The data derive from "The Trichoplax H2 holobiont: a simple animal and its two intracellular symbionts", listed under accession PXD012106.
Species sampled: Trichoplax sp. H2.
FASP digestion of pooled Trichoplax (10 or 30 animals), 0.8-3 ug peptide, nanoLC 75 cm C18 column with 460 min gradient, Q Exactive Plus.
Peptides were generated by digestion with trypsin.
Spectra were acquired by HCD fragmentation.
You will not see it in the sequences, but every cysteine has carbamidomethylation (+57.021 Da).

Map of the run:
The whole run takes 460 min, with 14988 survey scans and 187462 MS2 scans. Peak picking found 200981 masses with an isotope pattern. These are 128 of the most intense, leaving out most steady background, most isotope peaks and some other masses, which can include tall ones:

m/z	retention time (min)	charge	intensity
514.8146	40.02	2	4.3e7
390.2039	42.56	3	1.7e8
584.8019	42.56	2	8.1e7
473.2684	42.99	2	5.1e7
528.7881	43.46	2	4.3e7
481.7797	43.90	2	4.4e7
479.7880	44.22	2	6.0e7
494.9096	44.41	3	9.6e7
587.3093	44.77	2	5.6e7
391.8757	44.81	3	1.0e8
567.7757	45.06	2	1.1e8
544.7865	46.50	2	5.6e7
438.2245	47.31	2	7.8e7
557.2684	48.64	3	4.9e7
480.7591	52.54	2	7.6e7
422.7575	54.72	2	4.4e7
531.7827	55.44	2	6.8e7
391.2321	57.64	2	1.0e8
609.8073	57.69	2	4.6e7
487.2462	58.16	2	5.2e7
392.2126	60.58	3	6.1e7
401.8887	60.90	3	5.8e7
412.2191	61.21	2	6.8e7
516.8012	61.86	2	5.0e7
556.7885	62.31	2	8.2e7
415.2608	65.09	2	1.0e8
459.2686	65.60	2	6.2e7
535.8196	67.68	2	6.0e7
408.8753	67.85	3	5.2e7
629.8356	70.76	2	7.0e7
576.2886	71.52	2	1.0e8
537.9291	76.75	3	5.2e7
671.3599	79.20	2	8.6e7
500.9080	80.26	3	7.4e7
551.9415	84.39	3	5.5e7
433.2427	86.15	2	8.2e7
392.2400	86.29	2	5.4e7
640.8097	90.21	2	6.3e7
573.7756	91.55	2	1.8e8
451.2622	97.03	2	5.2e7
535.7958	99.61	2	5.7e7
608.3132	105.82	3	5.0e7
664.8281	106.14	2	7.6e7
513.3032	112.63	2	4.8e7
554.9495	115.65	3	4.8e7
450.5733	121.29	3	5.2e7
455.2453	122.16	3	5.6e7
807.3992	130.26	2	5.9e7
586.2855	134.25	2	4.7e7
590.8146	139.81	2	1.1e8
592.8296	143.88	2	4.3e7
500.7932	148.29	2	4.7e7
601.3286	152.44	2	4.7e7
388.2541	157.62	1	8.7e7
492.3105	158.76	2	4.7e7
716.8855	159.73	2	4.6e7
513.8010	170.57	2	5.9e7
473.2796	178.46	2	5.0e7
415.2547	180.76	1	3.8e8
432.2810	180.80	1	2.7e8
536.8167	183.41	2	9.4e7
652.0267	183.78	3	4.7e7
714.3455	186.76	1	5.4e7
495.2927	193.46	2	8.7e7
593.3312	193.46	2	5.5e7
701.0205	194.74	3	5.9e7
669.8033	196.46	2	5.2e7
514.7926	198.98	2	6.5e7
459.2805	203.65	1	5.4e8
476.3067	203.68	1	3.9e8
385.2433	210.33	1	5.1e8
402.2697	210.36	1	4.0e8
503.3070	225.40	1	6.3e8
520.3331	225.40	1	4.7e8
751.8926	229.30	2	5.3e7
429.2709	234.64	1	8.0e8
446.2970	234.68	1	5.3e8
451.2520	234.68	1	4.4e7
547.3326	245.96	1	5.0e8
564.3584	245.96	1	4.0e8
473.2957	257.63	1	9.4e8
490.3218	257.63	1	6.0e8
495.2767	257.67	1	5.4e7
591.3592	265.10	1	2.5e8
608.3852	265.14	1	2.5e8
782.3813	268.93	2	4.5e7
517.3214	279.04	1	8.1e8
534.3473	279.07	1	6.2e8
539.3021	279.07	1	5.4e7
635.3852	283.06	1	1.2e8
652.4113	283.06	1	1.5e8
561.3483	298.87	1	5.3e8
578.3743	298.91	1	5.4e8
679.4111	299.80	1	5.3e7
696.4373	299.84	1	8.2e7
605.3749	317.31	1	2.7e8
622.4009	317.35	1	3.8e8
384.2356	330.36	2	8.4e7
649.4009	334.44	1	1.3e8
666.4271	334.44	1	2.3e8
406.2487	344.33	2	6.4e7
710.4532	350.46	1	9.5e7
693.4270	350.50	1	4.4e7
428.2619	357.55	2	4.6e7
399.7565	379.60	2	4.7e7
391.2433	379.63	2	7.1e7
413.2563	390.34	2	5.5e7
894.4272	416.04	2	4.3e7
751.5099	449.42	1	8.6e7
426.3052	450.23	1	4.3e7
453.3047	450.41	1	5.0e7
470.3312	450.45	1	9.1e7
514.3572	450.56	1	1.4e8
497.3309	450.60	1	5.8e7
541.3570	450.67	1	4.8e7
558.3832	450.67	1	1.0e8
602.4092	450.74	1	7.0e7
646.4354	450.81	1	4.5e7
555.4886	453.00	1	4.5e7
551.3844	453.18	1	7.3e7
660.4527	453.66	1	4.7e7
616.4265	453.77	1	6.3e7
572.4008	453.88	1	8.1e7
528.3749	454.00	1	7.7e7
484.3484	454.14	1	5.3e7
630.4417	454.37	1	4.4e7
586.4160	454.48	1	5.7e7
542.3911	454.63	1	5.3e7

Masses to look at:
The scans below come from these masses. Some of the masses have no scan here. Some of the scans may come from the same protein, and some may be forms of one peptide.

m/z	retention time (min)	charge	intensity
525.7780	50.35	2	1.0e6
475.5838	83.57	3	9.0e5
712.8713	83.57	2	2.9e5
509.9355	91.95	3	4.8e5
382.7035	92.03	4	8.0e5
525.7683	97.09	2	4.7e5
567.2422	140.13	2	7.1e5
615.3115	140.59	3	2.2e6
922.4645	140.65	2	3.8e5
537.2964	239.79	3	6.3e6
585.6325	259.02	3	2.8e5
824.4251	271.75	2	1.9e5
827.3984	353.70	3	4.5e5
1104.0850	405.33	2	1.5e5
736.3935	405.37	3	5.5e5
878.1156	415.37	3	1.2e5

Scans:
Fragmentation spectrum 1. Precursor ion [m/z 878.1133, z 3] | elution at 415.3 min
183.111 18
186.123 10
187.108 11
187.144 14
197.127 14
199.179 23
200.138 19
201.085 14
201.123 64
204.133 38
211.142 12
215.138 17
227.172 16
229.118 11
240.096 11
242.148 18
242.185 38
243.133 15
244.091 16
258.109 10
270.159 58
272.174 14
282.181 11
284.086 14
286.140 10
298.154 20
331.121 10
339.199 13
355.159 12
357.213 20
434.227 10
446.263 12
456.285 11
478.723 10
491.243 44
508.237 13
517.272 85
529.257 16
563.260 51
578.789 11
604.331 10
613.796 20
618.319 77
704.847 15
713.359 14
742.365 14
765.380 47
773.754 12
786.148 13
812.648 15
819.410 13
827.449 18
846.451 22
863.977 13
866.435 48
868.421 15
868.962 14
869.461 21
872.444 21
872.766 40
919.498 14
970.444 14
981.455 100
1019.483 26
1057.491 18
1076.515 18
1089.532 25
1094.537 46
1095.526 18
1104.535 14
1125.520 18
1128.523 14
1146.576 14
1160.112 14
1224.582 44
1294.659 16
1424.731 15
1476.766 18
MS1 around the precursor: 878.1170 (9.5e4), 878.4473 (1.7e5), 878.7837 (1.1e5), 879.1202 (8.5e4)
First choice: LLMHMNQEQVISLLDTFTPTSGR as its M+1 isotope (confident, 99%)
Protein: mitogen-activated protein kinase (TRIADDRAFT_50163, B3RUV0, Trichoplax adhaerens)
Peaks accounted for:
* 199.179 = a2
* 227.172 = b2
* 286.140 = internal PTS
* 491.243 = y9²⁺
* 517.272 = y5
* 563.260 = b9²⁺
* 604.331 = y11²⁺
* 618.319 = y6
* 765.380 = y7
* 866.435 = y8
* 868.421 = b7
* 981.455 = y9
* 1094.537 = y10
* 1125.520 = b9
* 1224.582 = b10
* 1294.659 = y12

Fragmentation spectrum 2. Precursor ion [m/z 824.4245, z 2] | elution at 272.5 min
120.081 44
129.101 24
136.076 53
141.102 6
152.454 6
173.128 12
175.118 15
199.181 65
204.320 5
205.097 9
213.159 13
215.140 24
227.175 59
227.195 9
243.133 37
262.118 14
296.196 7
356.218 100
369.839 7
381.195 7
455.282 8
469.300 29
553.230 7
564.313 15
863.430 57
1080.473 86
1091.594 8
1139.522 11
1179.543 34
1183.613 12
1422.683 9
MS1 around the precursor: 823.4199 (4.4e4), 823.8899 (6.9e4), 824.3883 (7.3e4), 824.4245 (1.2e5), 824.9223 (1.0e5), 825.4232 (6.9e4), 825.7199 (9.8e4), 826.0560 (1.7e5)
First choice: ILELVGCPSDEFIR (confident, 99%)
Protein: mitogen-activated protein kinase (TRIADDRAFT_50163, B3RUV0, Trichoplax adhaerens)
Peaks accounted for:
* 120.081 = immonium F
* 175.118 = y1
* 199.181 = a2
* 213.159 = internal LV
* 215.140 = internal LE-CO
* 227.175 = b2
* 243.133 = internal LE
* 356.218 = b3
* 455.282 = internal LELV
* 469.300 = b4
* 564.313 = y4
* 863.430 = y7
* 1080.473 = y9
* 1179.543 = y10

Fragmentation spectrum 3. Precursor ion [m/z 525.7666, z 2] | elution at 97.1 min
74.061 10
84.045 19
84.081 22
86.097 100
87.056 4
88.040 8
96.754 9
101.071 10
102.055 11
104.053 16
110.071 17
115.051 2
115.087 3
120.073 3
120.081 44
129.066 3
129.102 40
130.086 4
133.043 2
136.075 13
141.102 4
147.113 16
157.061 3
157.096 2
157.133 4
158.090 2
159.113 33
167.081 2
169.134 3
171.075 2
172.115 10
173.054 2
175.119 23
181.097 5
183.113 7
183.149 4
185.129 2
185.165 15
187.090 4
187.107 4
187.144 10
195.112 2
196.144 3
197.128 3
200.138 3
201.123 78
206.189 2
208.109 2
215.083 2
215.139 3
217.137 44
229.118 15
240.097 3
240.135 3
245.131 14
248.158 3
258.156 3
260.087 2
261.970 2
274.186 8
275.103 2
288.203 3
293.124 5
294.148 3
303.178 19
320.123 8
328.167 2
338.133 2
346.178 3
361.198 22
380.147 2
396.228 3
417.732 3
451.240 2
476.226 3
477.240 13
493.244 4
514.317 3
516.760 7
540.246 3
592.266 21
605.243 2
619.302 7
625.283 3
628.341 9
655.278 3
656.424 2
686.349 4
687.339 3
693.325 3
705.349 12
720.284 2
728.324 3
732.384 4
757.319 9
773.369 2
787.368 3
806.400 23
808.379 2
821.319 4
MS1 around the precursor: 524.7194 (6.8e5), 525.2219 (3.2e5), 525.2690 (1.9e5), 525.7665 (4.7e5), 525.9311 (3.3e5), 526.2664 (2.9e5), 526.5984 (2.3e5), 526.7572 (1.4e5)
First choice: MLTLDSSQR (confident, 99%)
Protein: mitogen-activated protein kinase (TRIADDRAFT_50163, B3RUV0, Trichoplax adhaerens)
Peaks accounted for:
* 74.061 = immonium T
* 84.045 = immonium Q-NH3
* 86.097 = immonium L/I
* 88.040 = immonium D
* 101.071 = immonium Q
* 104.053 = immonium M
* 158.090 = y1-NH3
* 175.119 = y1
* 217.137 = a2
* 245.131 = b2
* 303.178 = y2
* 328.167 = b3-H2O
* 346.178 = b3
* 451.240 = y8-H2O²⁺
* 477.240 = y4
* 516.760 = parent-H2O²⁺
* 592.266 = y5
* 687.339 = y6-H2O
* 705.349 = y6
* 806.400 = y7

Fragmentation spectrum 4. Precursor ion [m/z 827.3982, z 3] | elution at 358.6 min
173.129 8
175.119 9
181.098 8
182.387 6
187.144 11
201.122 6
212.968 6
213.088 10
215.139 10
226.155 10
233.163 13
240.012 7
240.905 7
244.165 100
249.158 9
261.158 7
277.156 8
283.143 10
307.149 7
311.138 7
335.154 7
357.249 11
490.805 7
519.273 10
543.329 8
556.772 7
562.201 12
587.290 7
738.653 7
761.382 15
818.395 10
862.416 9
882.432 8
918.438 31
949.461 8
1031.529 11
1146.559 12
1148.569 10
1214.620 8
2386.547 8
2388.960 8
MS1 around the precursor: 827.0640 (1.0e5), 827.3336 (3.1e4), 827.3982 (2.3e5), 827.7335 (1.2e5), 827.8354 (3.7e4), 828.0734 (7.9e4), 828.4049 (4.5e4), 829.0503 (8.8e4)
First choice: no confident match

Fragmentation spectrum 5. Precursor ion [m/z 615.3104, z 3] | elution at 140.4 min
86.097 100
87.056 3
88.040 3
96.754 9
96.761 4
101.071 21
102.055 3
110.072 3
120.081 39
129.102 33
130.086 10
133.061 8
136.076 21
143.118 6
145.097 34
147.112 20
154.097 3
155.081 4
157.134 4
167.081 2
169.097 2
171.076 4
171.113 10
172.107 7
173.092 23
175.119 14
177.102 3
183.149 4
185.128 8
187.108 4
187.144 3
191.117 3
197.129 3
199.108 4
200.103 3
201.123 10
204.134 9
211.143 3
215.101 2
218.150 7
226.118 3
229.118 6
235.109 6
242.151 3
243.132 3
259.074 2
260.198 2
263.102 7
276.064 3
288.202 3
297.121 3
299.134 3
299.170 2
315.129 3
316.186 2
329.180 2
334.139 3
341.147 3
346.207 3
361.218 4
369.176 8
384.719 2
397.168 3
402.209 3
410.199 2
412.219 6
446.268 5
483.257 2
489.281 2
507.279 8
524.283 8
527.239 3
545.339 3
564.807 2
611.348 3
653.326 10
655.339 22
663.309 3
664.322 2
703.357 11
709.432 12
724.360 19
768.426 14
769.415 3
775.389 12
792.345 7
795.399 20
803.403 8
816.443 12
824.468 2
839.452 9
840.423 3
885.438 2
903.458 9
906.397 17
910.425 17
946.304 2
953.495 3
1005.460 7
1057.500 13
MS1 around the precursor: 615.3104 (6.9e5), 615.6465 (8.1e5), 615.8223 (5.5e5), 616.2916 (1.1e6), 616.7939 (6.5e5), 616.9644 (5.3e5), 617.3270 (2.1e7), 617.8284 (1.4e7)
First choice: DLKPSNIAVNENCELK (confident, 99%)
Protein: mitogen-activated protein kinase (TRIADDRAFT_50163, B3RUV0, Trichoplax adhaerens)
Peaks accounted for:
* 86.097 = immonium L/I
* 87.056 = immonium N
* 88.040 = a1
* 102.055 = immonium E
* 129.102 = y1-H2O
* 130.086 = y1-NH3
* 147.112 = y1
* 201.123 = a2
* 229.118 = b2
* 260.198 = y2
* 299.134 = internal PSN
* 299.170 = internal NIA
* 384.719 = b7²⁺
* 412.219 = internal PSNI
* 483.257 = internal PSNIA
* 655.339 = b6
* 663.309 = y5
* 768.426 = b7
* 792.345 = y6
* 839.452 = b8
* 840.423 = b15-H2O²⁺
* 906.397 = y7
* 1005.460 = y8
Apparently also in the isolation window: TAFDAAEYSVR (2+, m/z 615.29): b2 173.092, y1 175.119, y3 361.218, y4 524.283, y5 653.326, y6 724.360, y7 795.399, y8 910.425

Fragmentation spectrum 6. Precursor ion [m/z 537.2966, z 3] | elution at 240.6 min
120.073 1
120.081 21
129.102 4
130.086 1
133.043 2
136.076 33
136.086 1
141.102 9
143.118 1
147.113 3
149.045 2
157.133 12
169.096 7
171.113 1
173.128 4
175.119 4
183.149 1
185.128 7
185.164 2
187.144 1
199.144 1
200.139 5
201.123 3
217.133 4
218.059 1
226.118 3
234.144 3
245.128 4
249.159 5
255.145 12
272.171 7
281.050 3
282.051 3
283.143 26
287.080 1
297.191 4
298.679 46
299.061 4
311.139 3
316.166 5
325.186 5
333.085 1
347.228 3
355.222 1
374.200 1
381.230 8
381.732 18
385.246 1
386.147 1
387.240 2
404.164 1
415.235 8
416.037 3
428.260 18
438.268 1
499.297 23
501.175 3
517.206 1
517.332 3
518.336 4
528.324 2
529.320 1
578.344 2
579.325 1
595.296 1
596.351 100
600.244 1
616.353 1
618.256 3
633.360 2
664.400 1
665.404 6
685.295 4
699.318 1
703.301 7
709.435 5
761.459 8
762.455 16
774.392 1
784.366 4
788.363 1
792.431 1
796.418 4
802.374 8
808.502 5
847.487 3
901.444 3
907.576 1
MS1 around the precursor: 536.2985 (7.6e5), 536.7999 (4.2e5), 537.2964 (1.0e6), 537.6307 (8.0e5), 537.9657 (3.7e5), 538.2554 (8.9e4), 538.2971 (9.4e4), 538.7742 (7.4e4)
First choice: none found

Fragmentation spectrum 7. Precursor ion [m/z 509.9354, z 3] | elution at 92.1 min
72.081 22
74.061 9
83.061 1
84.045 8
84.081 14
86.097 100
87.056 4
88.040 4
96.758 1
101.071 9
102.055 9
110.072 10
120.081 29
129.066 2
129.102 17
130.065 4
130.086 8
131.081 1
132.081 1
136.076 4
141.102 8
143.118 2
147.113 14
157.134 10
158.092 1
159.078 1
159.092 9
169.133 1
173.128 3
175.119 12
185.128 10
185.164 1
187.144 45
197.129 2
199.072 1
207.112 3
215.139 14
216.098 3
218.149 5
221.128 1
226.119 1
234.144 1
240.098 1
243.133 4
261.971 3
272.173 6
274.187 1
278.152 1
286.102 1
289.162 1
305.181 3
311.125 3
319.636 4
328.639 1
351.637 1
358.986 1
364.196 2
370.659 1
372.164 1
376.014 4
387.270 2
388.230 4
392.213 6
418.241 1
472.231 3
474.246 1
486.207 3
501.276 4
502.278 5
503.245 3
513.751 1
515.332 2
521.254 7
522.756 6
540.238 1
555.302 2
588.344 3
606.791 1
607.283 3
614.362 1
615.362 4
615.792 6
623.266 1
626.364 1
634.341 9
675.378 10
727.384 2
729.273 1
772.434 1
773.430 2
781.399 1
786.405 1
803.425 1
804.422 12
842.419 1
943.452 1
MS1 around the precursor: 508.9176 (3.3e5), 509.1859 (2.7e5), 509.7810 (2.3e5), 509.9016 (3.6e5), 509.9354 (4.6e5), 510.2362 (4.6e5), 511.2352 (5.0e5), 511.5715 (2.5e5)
First choice: LAIWTTDATHKDR (confident, 99%)
Protein: EIF-4F 25 kDa subunit (TRIADDRAFT_28470, B3S4N9, Trichoplax adhaerens)
Peaks accounted for:
* 74.061 = immonium T
* 84.081 = immonium K-NH3
* 86.097 = immonium L/I
* 88.040 = immonium D
* 110.072 = immonium H
* 157.134 = a2
* 158.092 = y1-NH3
* 159.092 = immonium W
* 175.119 = y1
* 185.128 = b2
* 278.152 = y4²⁺
* 364.196 = y6²⁺
* 418.241 = y3
* 472.231 = y8²⁺
* 513.751 = y9-H2O²⁺
* 522.756 = y9²⁺
* 555.302 = y4
* 606.791 = y10-H2O²⁺
* 607.283 = y10-NH3²⁺
* 615.792 = y10²⁺
* 727.384 = y6
* 842.419 = y7
* 943.452 = y8
Apparently also in the isolation window: SFHNCTFLESSAK (3+, m/z 509.90): y1 147.113, y2 218.149, y3 305.181, b3 372.164, y4 392.213, b4 486.207, y5 521.254, y6 634.341

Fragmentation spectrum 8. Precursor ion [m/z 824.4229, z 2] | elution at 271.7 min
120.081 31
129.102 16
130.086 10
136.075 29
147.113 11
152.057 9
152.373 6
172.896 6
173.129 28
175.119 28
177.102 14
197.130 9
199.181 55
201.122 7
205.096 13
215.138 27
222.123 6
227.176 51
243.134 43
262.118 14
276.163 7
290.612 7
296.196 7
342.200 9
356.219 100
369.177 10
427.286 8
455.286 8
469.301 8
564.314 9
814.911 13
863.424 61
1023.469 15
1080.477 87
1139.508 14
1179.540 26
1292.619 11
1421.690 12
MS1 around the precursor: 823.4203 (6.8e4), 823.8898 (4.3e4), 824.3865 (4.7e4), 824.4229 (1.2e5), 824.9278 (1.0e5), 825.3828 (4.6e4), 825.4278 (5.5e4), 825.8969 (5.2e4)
Same precursor as scan 2. Recurring here: that scan's b2, b3, b4, y1, y4, y7, y9 and y10.
First choice: ILELVGCPSDEFIR (confident, 99%)
Protein: mitogen-activated protein kinase (TRIADDRAFT_50163, B3RUV0, Trichoplax adhaerens)
Peaks accounted for:
* 120.081 = immonium F
* 175.119 = y1
* 199.181 = a2
* 215.138 = internal LE-CO
* 227.176 = b2
* 243.134 = internal LE
* 342.200 = internal ELV
* 356.219 = b3
* 455.286 = internal LELV
* 469.301 = b4
* 564.314 = y4
* 863.424 = y7
* 1023.469 = y8
* 1080.477 = y9
* 1179.540 = y10
* 1292.619 = y11
* 1421.690 = y12

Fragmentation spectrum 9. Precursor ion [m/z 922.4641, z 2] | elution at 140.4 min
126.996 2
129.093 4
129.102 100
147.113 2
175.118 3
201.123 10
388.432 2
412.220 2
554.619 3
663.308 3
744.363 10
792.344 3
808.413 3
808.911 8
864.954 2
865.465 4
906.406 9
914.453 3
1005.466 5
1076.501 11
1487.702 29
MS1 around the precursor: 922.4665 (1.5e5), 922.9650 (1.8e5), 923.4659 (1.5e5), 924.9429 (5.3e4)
Same neutral mass as scan 5, at another charge and at about the same time. The peaks in common include scan 5's y1, y5, y6, y7 and y8.
First choice: DLKPSNIAVNENCELK (confident, 99%)
Protein: mitogen-activated protein kinase (TRIADDRAFT_50163, B3RUV0, Trichoplax adhaerens)
Peaks accounted for:
* 129.102 = y1-H2O
* 147.113 = y1
* 201.123 = a2
* 412.220 = internal PSNI
* 663.308 = y5
* 744.363 = y13²⁺
* 792.344 = y6
* 808.413 = y14²⁺
* 864.954 = y15²⁺
* 906.406 = y7
* 1005.466 = y8
* 1076.501 = y9
* 1487.702 = y13

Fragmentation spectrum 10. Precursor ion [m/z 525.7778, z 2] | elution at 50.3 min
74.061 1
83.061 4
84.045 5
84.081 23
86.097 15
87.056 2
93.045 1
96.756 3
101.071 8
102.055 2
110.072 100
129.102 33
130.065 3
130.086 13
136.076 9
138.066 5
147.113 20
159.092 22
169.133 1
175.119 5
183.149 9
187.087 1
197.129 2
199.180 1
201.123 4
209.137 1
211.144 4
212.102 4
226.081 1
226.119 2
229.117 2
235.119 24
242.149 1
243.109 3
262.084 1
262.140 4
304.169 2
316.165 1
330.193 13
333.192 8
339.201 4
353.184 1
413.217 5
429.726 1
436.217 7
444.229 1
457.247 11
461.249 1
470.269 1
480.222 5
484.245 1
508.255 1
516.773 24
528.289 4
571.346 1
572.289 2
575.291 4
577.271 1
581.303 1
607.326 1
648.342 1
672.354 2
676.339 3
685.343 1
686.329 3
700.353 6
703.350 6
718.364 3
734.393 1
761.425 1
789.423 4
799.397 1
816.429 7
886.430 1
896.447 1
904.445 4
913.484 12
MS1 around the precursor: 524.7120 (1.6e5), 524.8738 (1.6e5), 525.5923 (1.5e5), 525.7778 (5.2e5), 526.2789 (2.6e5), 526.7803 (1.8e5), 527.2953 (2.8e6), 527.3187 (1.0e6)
First choice: HPLQNQWK (confident, 99%)
Protein: EIF-4F 25 kDa subunit (TRIADDRAFT_28470, B3S4N9, Trichoplax adhaerens)
Peaks accounted for:
* 84.045 = immonium Q-NH3
* 84.081 = immonium K-NH3
* 86.097 = immonium L/I
* 87.056 = immonium N
* 101.071 = immonium Q
* 110.072 = immonium H
* 129.102 = y1-H2O
* 130.086 = y1-NH3
* 147.113 = y1
* 159.092 = immonium W
* 183.149 = internal PL-CO
* 211.144 = internal PL
* 235.119 = b2
* 242.149 = internal LQ
* 243.109 = internal QN
* 316.165 = y2-NH3
* 330.193 = b3-H2O
* 333.192 = y2
* 339.201 = internal PLQ
* 444.229 = y3-NH3
* 457.247 = y7²⁺
* 461.249 = y3
* 516.773 = parent-H2O²⁺
* 572.289 = b5-H2O
* 575.291 = y4
* 581.303 = internal PLQNQ
* 686.329 = y5-NH3
* 700.353 = b6-H2O
* 703.350 = y5
* 718.364 = b6
* 799.397 = y6-NH3
* 816.429 = y6
* 886.430 = b7-H2O
* 904.445 = b7
* 913.484 = y7

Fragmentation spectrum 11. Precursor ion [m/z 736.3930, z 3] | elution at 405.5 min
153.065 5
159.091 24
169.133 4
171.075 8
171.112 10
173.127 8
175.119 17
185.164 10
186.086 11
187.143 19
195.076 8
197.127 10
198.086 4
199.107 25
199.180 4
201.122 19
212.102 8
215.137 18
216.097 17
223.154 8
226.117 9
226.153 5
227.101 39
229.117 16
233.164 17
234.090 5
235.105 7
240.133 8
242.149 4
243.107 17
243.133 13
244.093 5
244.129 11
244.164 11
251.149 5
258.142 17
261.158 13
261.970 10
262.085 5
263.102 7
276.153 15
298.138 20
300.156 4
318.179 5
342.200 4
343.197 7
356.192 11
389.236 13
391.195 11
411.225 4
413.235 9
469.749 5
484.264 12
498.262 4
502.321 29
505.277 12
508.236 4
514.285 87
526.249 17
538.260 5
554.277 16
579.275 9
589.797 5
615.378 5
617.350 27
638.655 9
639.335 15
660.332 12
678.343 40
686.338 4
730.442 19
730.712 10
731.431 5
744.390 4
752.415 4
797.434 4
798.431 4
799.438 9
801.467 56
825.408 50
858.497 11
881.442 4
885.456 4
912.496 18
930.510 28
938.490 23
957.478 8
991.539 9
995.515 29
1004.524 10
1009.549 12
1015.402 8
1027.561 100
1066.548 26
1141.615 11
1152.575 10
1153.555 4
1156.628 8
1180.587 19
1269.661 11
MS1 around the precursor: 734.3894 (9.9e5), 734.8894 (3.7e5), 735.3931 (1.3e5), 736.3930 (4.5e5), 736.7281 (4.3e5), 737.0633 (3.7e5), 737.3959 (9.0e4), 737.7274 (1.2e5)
First choice: KDFSTVFLGANPEAIDLLEK (confident, 99%)
Protein: mitogen-activated protein kinase (TRIADDRAFT_50163, B3RUV0, Trichoplax adhaerens)
Peaks accounted for:
* 171.112 = internal LG
* 173.127 = internal TV-CO
* 186.086 = internal AN
* 201.122 = internal TV
* 212.102 = internal NP
* 215.137 = internal LE-CO
* 226.117 = b2-H2O
* 227.101 = b2-NH3
* 229.117 = internal ID
* 233.164 = internal FL-CO
* 235.105 = internal FS
* 242.149 = internal LGA
* 243.107 = internal GAN
* 243.133 = internal LE
* 244.129 = b2
* 258.142 = y2-H2O
* 261.158 = internal FL
* 263.102 = internal DF
* 276.153 = y2
* 298.138 = internal PEA
* 300.156 = internal AID
* 318.179 = internal FLG
* 342.200 = internal IDL
* 356.192 = internal LGAN
* 389.236 = y3
* 391.195 = b3
* 411.225 = internal PEAI
* 413.235 = internal AIDL
* 469.749 = b8²⁺
* 498.262 = b9²⁺
* 502.321 = y4
* 505.277 = y9-H2O²⁺
* 514.285 = y9²⁺
* 526.249 = internal PEAID
* 579.275 = b5
* 617.350 = y5
* 639.335 = b12²⁺
* 660.332 = b6-H2O
* 678.343 = b6
* 730.442 = y6
* 730.712 = parent-NH3³⁺
* 801.467 = y7
* 825.408 = b7
* 912.496 = y8-H2O
* 930.510 = y8
* 938.490 = b8
* 995.515 = b9
* 1009.549 = y9-H2O
* 1027.561 = y9
* 1066.548 = b10
* 1141.615 = y10
* 1180.587 = b11
* 1269.661 = y12

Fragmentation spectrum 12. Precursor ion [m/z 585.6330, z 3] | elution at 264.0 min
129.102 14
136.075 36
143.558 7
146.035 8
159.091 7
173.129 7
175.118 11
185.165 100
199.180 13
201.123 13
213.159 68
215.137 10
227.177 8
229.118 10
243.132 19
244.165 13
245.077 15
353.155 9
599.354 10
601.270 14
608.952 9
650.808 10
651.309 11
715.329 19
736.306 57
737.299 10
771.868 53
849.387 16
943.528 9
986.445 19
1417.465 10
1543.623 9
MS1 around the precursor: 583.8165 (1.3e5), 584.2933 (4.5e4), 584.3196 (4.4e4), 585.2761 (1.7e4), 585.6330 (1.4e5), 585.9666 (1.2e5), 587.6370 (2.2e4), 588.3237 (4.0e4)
First choice: unassigned

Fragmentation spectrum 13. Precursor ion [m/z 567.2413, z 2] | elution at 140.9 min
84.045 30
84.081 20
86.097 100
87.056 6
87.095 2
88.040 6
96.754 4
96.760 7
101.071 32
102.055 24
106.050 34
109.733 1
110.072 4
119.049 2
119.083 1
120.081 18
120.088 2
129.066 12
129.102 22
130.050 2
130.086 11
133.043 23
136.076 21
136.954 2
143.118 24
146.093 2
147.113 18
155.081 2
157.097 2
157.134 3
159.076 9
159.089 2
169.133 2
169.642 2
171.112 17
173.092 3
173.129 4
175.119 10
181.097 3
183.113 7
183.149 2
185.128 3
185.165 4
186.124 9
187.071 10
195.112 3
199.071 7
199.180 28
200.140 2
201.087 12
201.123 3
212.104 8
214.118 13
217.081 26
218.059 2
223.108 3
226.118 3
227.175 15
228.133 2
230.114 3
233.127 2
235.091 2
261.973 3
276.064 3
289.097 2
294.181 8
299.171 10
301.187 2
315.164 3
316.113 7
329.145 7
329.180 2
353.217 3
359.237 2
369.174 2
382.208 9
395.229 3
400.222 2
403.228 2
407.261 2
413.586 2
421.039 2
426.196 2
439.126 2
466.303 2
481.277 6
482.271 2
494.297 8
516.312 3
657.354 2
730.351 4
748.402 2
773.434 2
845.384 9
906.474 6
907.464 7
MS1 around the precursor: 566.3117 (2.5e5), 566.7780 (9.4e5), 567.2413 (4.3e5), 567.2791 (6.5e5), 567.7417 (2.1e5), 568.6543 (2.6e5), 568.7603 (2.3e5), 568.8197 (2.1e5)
First choice: AGCDYCLFK (confident, 99%)
Protein: EIF-4F 25 kDa subunit (TRIADDRAFT_28470, B3S4N9, Trichoplax adhaerens)
Peaks accounted for:
* 84.081 = immonium K-NH3
* 86.097 = immonium L/I
* 88.040 = immonium D
* 101.071 = a2
* 120.081 = immonium F
* 129.066 = b2
* 129.102 = y1-H2O
* 130.086 = y1-NH3
* 133.043 = immonium C(cam)
* 136.076 = immonium Y
* 147.113 = y1
* 289.097 = b3
* 294.181 = y2
* 407.261 = y3
* 439.126 = internal CDY
* 845.384 = y6
Apparently also in the isolation window: ILASTMLGQAK (2+, m/z 566.82): b2 227.175, y4 403.228, y5 516.312, y7 748.402, y9 906.474

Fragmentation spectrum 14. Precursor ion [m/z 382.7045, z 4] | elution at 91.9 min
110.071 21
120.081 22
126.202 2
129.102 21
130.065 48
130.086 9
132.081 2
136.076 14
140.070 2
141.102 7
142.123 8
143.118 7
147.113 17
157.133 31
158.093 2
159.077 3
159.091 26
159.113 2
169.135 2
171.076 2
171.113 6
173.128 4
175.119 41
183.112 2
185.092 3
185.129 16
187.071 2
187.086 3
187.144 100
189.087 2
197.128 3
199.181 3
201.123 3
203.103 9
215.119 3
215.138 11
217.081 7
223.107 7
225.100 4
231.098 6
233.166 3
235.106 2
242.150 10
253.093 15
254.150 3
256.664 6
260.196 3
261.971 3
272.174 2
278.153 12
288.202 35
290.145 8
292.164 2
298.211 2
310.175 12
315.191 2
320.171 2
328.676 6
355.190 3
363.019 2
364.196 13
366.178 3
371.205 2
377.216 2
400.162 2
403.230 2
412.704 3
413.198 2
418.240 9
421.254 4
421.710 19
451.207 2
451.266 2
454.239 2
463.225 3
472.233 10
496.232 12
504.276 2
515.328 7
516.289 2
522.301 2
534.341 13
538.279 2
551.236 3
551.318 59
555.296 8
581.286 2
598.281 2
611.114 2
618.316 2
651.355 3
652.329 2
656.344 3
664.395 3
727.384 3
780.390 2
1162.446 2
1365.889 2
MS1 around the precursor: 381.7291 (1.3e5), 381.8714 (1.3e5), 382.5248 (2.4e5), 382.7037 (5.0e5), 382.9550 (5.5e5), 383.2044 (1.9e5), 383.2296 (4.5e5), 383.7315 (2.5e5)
Same neutral mass as scan 7, at another charge and at about the same time. Recurring here: scan 7's b2, y1, y3, y4, y4²⁺, y6, y6²⁺ and y8²⁺.
First choice: LAIWTTDATHKDR (confident, 99%)
Protein: EIF-4F 25 kDa subunit (TRIADDRAFT_28470, B3S4N9, Trichoplax adhaerens)
Peaks accounted for:
* 110.071 = immonium H
* 157.133 = a2
* 158.093 = y1-NH3
* 159.091 = immonium W
* 175.119 = y1
* 185.129 = b2
* 278.153 = y4²⁺
* 290.145 = y2
* 298.211 = b3
* 328.676 = y5²⁺
* 355.190 = y6-H2O²⁺
* 364.196 = y6²⁺
* 371.205 = internal AIW
* 412.704 = y7-H2O²⁺
* 413.198 = y7-NH3²⁺
* 418.240 = y3
* 421.710 = y7²⁺
* 463.225 = y8-H2O²⁺
* 472.233 = y8²⁺
* 555.296 = y4
* 656.344 = y5
* 727.384 = y6

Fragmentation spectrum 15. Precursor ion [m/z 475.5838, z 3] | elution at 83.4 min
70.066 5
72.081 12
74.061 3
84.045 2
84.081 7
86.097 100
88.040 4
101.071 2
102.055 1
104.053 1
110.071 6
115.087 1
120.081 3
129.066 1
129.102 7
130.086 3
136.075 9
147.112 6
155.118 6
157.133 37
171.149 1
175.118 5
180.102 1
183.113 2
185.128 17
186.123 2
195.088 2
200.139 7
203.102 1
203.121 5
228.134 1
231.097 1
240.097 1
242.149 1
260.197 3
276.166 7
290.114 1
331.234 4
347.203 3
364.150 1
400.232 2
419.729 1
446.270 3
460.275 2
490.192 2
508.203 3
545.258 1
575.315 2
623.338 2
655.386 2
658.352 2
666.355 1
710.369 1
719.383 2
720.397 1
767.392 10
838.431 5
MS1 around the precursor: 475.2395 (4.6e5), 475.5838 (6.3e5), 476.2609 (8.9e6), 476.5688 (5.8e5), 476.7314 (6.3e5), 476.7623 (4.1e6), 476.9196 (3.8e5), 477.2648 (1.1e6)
First choice: KASEELTGYVATR (confident, 99%)
Protein: mitogen-activated protein kinase (TRIADDRAFT_50163, B3RUV0, Trichoplax adhaerens)
Peaks accounted for:
* 72.081 = immonium V
* 74.061 = immonium T
* 84.045 = immonium E-H2O
* 84.081 = immonium K-NH3
* 86.097 = immonium L/I
* 102.055 = immonium E
* 136.075 = immonium Y
* 175.118 = y1
* 183.113 = b2-NH3
* 200.139 = b2
* 276.166 = y2
* 347.203 = y3
* 446.270 = y4
* 545.258 = b5
* 666.355 = y6
Apparently also in the isolation window: LAGSYEALK (2+, m/z 476.26): y1 147.112, b2 185.128, b3 242.149, y2 260.197, y3 331.234, y4 460.275, y5 623.338, y6 710.369, y7 767.392, y8 838.431

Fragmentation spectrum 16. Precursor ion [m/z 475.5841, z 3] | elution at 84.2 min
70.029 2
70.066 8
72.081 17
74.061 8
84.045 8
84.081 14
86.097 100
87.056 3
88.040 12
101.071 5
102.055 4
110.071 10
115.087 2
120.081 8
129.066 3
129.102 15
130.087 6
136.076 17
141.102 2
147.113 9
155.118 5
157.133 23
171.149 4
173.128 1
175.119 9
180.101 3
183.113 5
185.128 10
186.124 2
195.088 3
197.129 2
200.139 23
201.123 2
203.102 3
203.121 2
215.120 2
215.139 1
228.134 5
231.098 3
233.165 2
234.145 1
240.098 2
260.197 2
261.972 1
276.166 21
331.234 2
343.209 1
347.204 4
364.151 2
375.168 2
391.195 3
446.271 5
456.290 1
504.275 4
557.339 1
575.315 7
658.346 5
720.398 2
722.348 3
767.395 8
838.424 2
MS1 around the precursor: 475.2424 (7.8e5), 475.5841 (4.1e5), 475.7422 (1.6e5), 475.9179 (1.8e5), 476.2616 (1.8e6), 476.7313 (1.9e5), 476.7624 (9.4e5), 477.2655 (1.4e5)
The same precursor as scan 15. Recurring here: that scan's b2, y1, y2, y3 and y4.
First choice: KASEELTGYVATR (confident, 99%)
Protein: mitogen-activated protein kinase (TRIADDRAFT_50163, B3RUV0, Trichoplax adhaerens)
Peaks accounted for:
* 72.081 = immonium V
* 74.061 = immonium T
* 84.045 = immonium E-H2O
* 84.081 = immonium K-NH3
* 86.097 = immonium L/I
* 102.055 = immonium E
* 136.076 = immonium Y
* 175.119 = y1
* 183.113 = b2-NH3
* 197.129 = internal LT-H2O
* 200.139 = b2
* 215.139 = internal LT
* 276.166 = y2
* 347.204 = y3
* 446.271 = y4
* 658.346 = b6
Apparently also in the isolation window: NLM(+15.99)ALDTR (2+, m/z 475.24): b2 228.134, b3 375.168, y3 391.195, y4 504.275, y5 575.315, y6 722.348

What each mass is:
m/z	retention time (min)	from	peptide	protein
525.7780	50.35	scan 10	HPLQNQWK	EIF-4F 25 kDa subunit (B3S4N9)
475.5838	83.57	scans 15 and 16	KASEELTGYVATR	mitogen-activated protein kinase (B3RUV0)
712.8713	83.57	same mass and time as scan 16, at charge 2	KASEELTGYVATR	mitogen-activated protein kinase (B3RUV0)
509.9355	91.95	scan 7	LAIWTTDATHKDR	EIF-4F 25 kDa subunit (B3S4N9)
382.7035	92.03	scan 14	LAIWTTDATHKDR	EIF-4F 25 kDa subunit (B3S4N9)
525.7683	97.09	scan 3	MLTLDSSQR	mitogen-activated protein kinase (B3RUV0)
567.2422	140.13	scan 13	AGCDYCLFK	EIF-4F 25 kDa subunit (B3S4N9)
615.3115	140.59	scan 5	DLKPSNIAVNENCELK	mitogen-activated protein kinase (B3RUV0)
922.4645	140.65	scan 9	DLKPSNIAVNENCELK	mitogen-activated protein kinase (B3RUV0)
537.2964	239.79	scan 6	unassigned	-
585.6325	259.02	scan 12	unassigned	-
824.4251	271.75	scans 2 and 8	ILELVGCPSDEFIR	mitogen-activated protein kinase (B3RUV0)
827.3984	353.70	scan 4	unassigned	-
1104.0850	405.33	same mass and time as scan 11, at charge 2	KDFSTVFLGANPEAIDLLEK	mitogen-activated protein kinase (B3RUV0)
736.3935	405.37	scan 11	KDFSTVFLGANPEAIDLLEK	mitogen-activated protein kinase (B3RUV0)
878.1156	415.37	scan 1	LLMHMNQEQVISLLDTFTPTSGR as its M+1 isotope	mitogen-activated protein kinase (B3RUV0)

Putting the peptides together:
- Scans 1, 2, 3, 5, 8, 9, 11, 15 and 16: 6 peptides of mitogen-activated protein kinase (TRIADDRAFT_50163, B3RUV0, Trichoplax adhaerens). These scans cover residues 77-99, 153-168, 177-189, 238-251 and 271-299 of its 360 residues.
- Scans 7, 10, 13 and 14: 3 peptides of EIF-4F 25 kDa subunit (TRIADDRAFT_28470, B3S4N9, Trichoplax adhaerens). These scans cover residues 2-9, 52-60 and 127-139 of its 157 residues.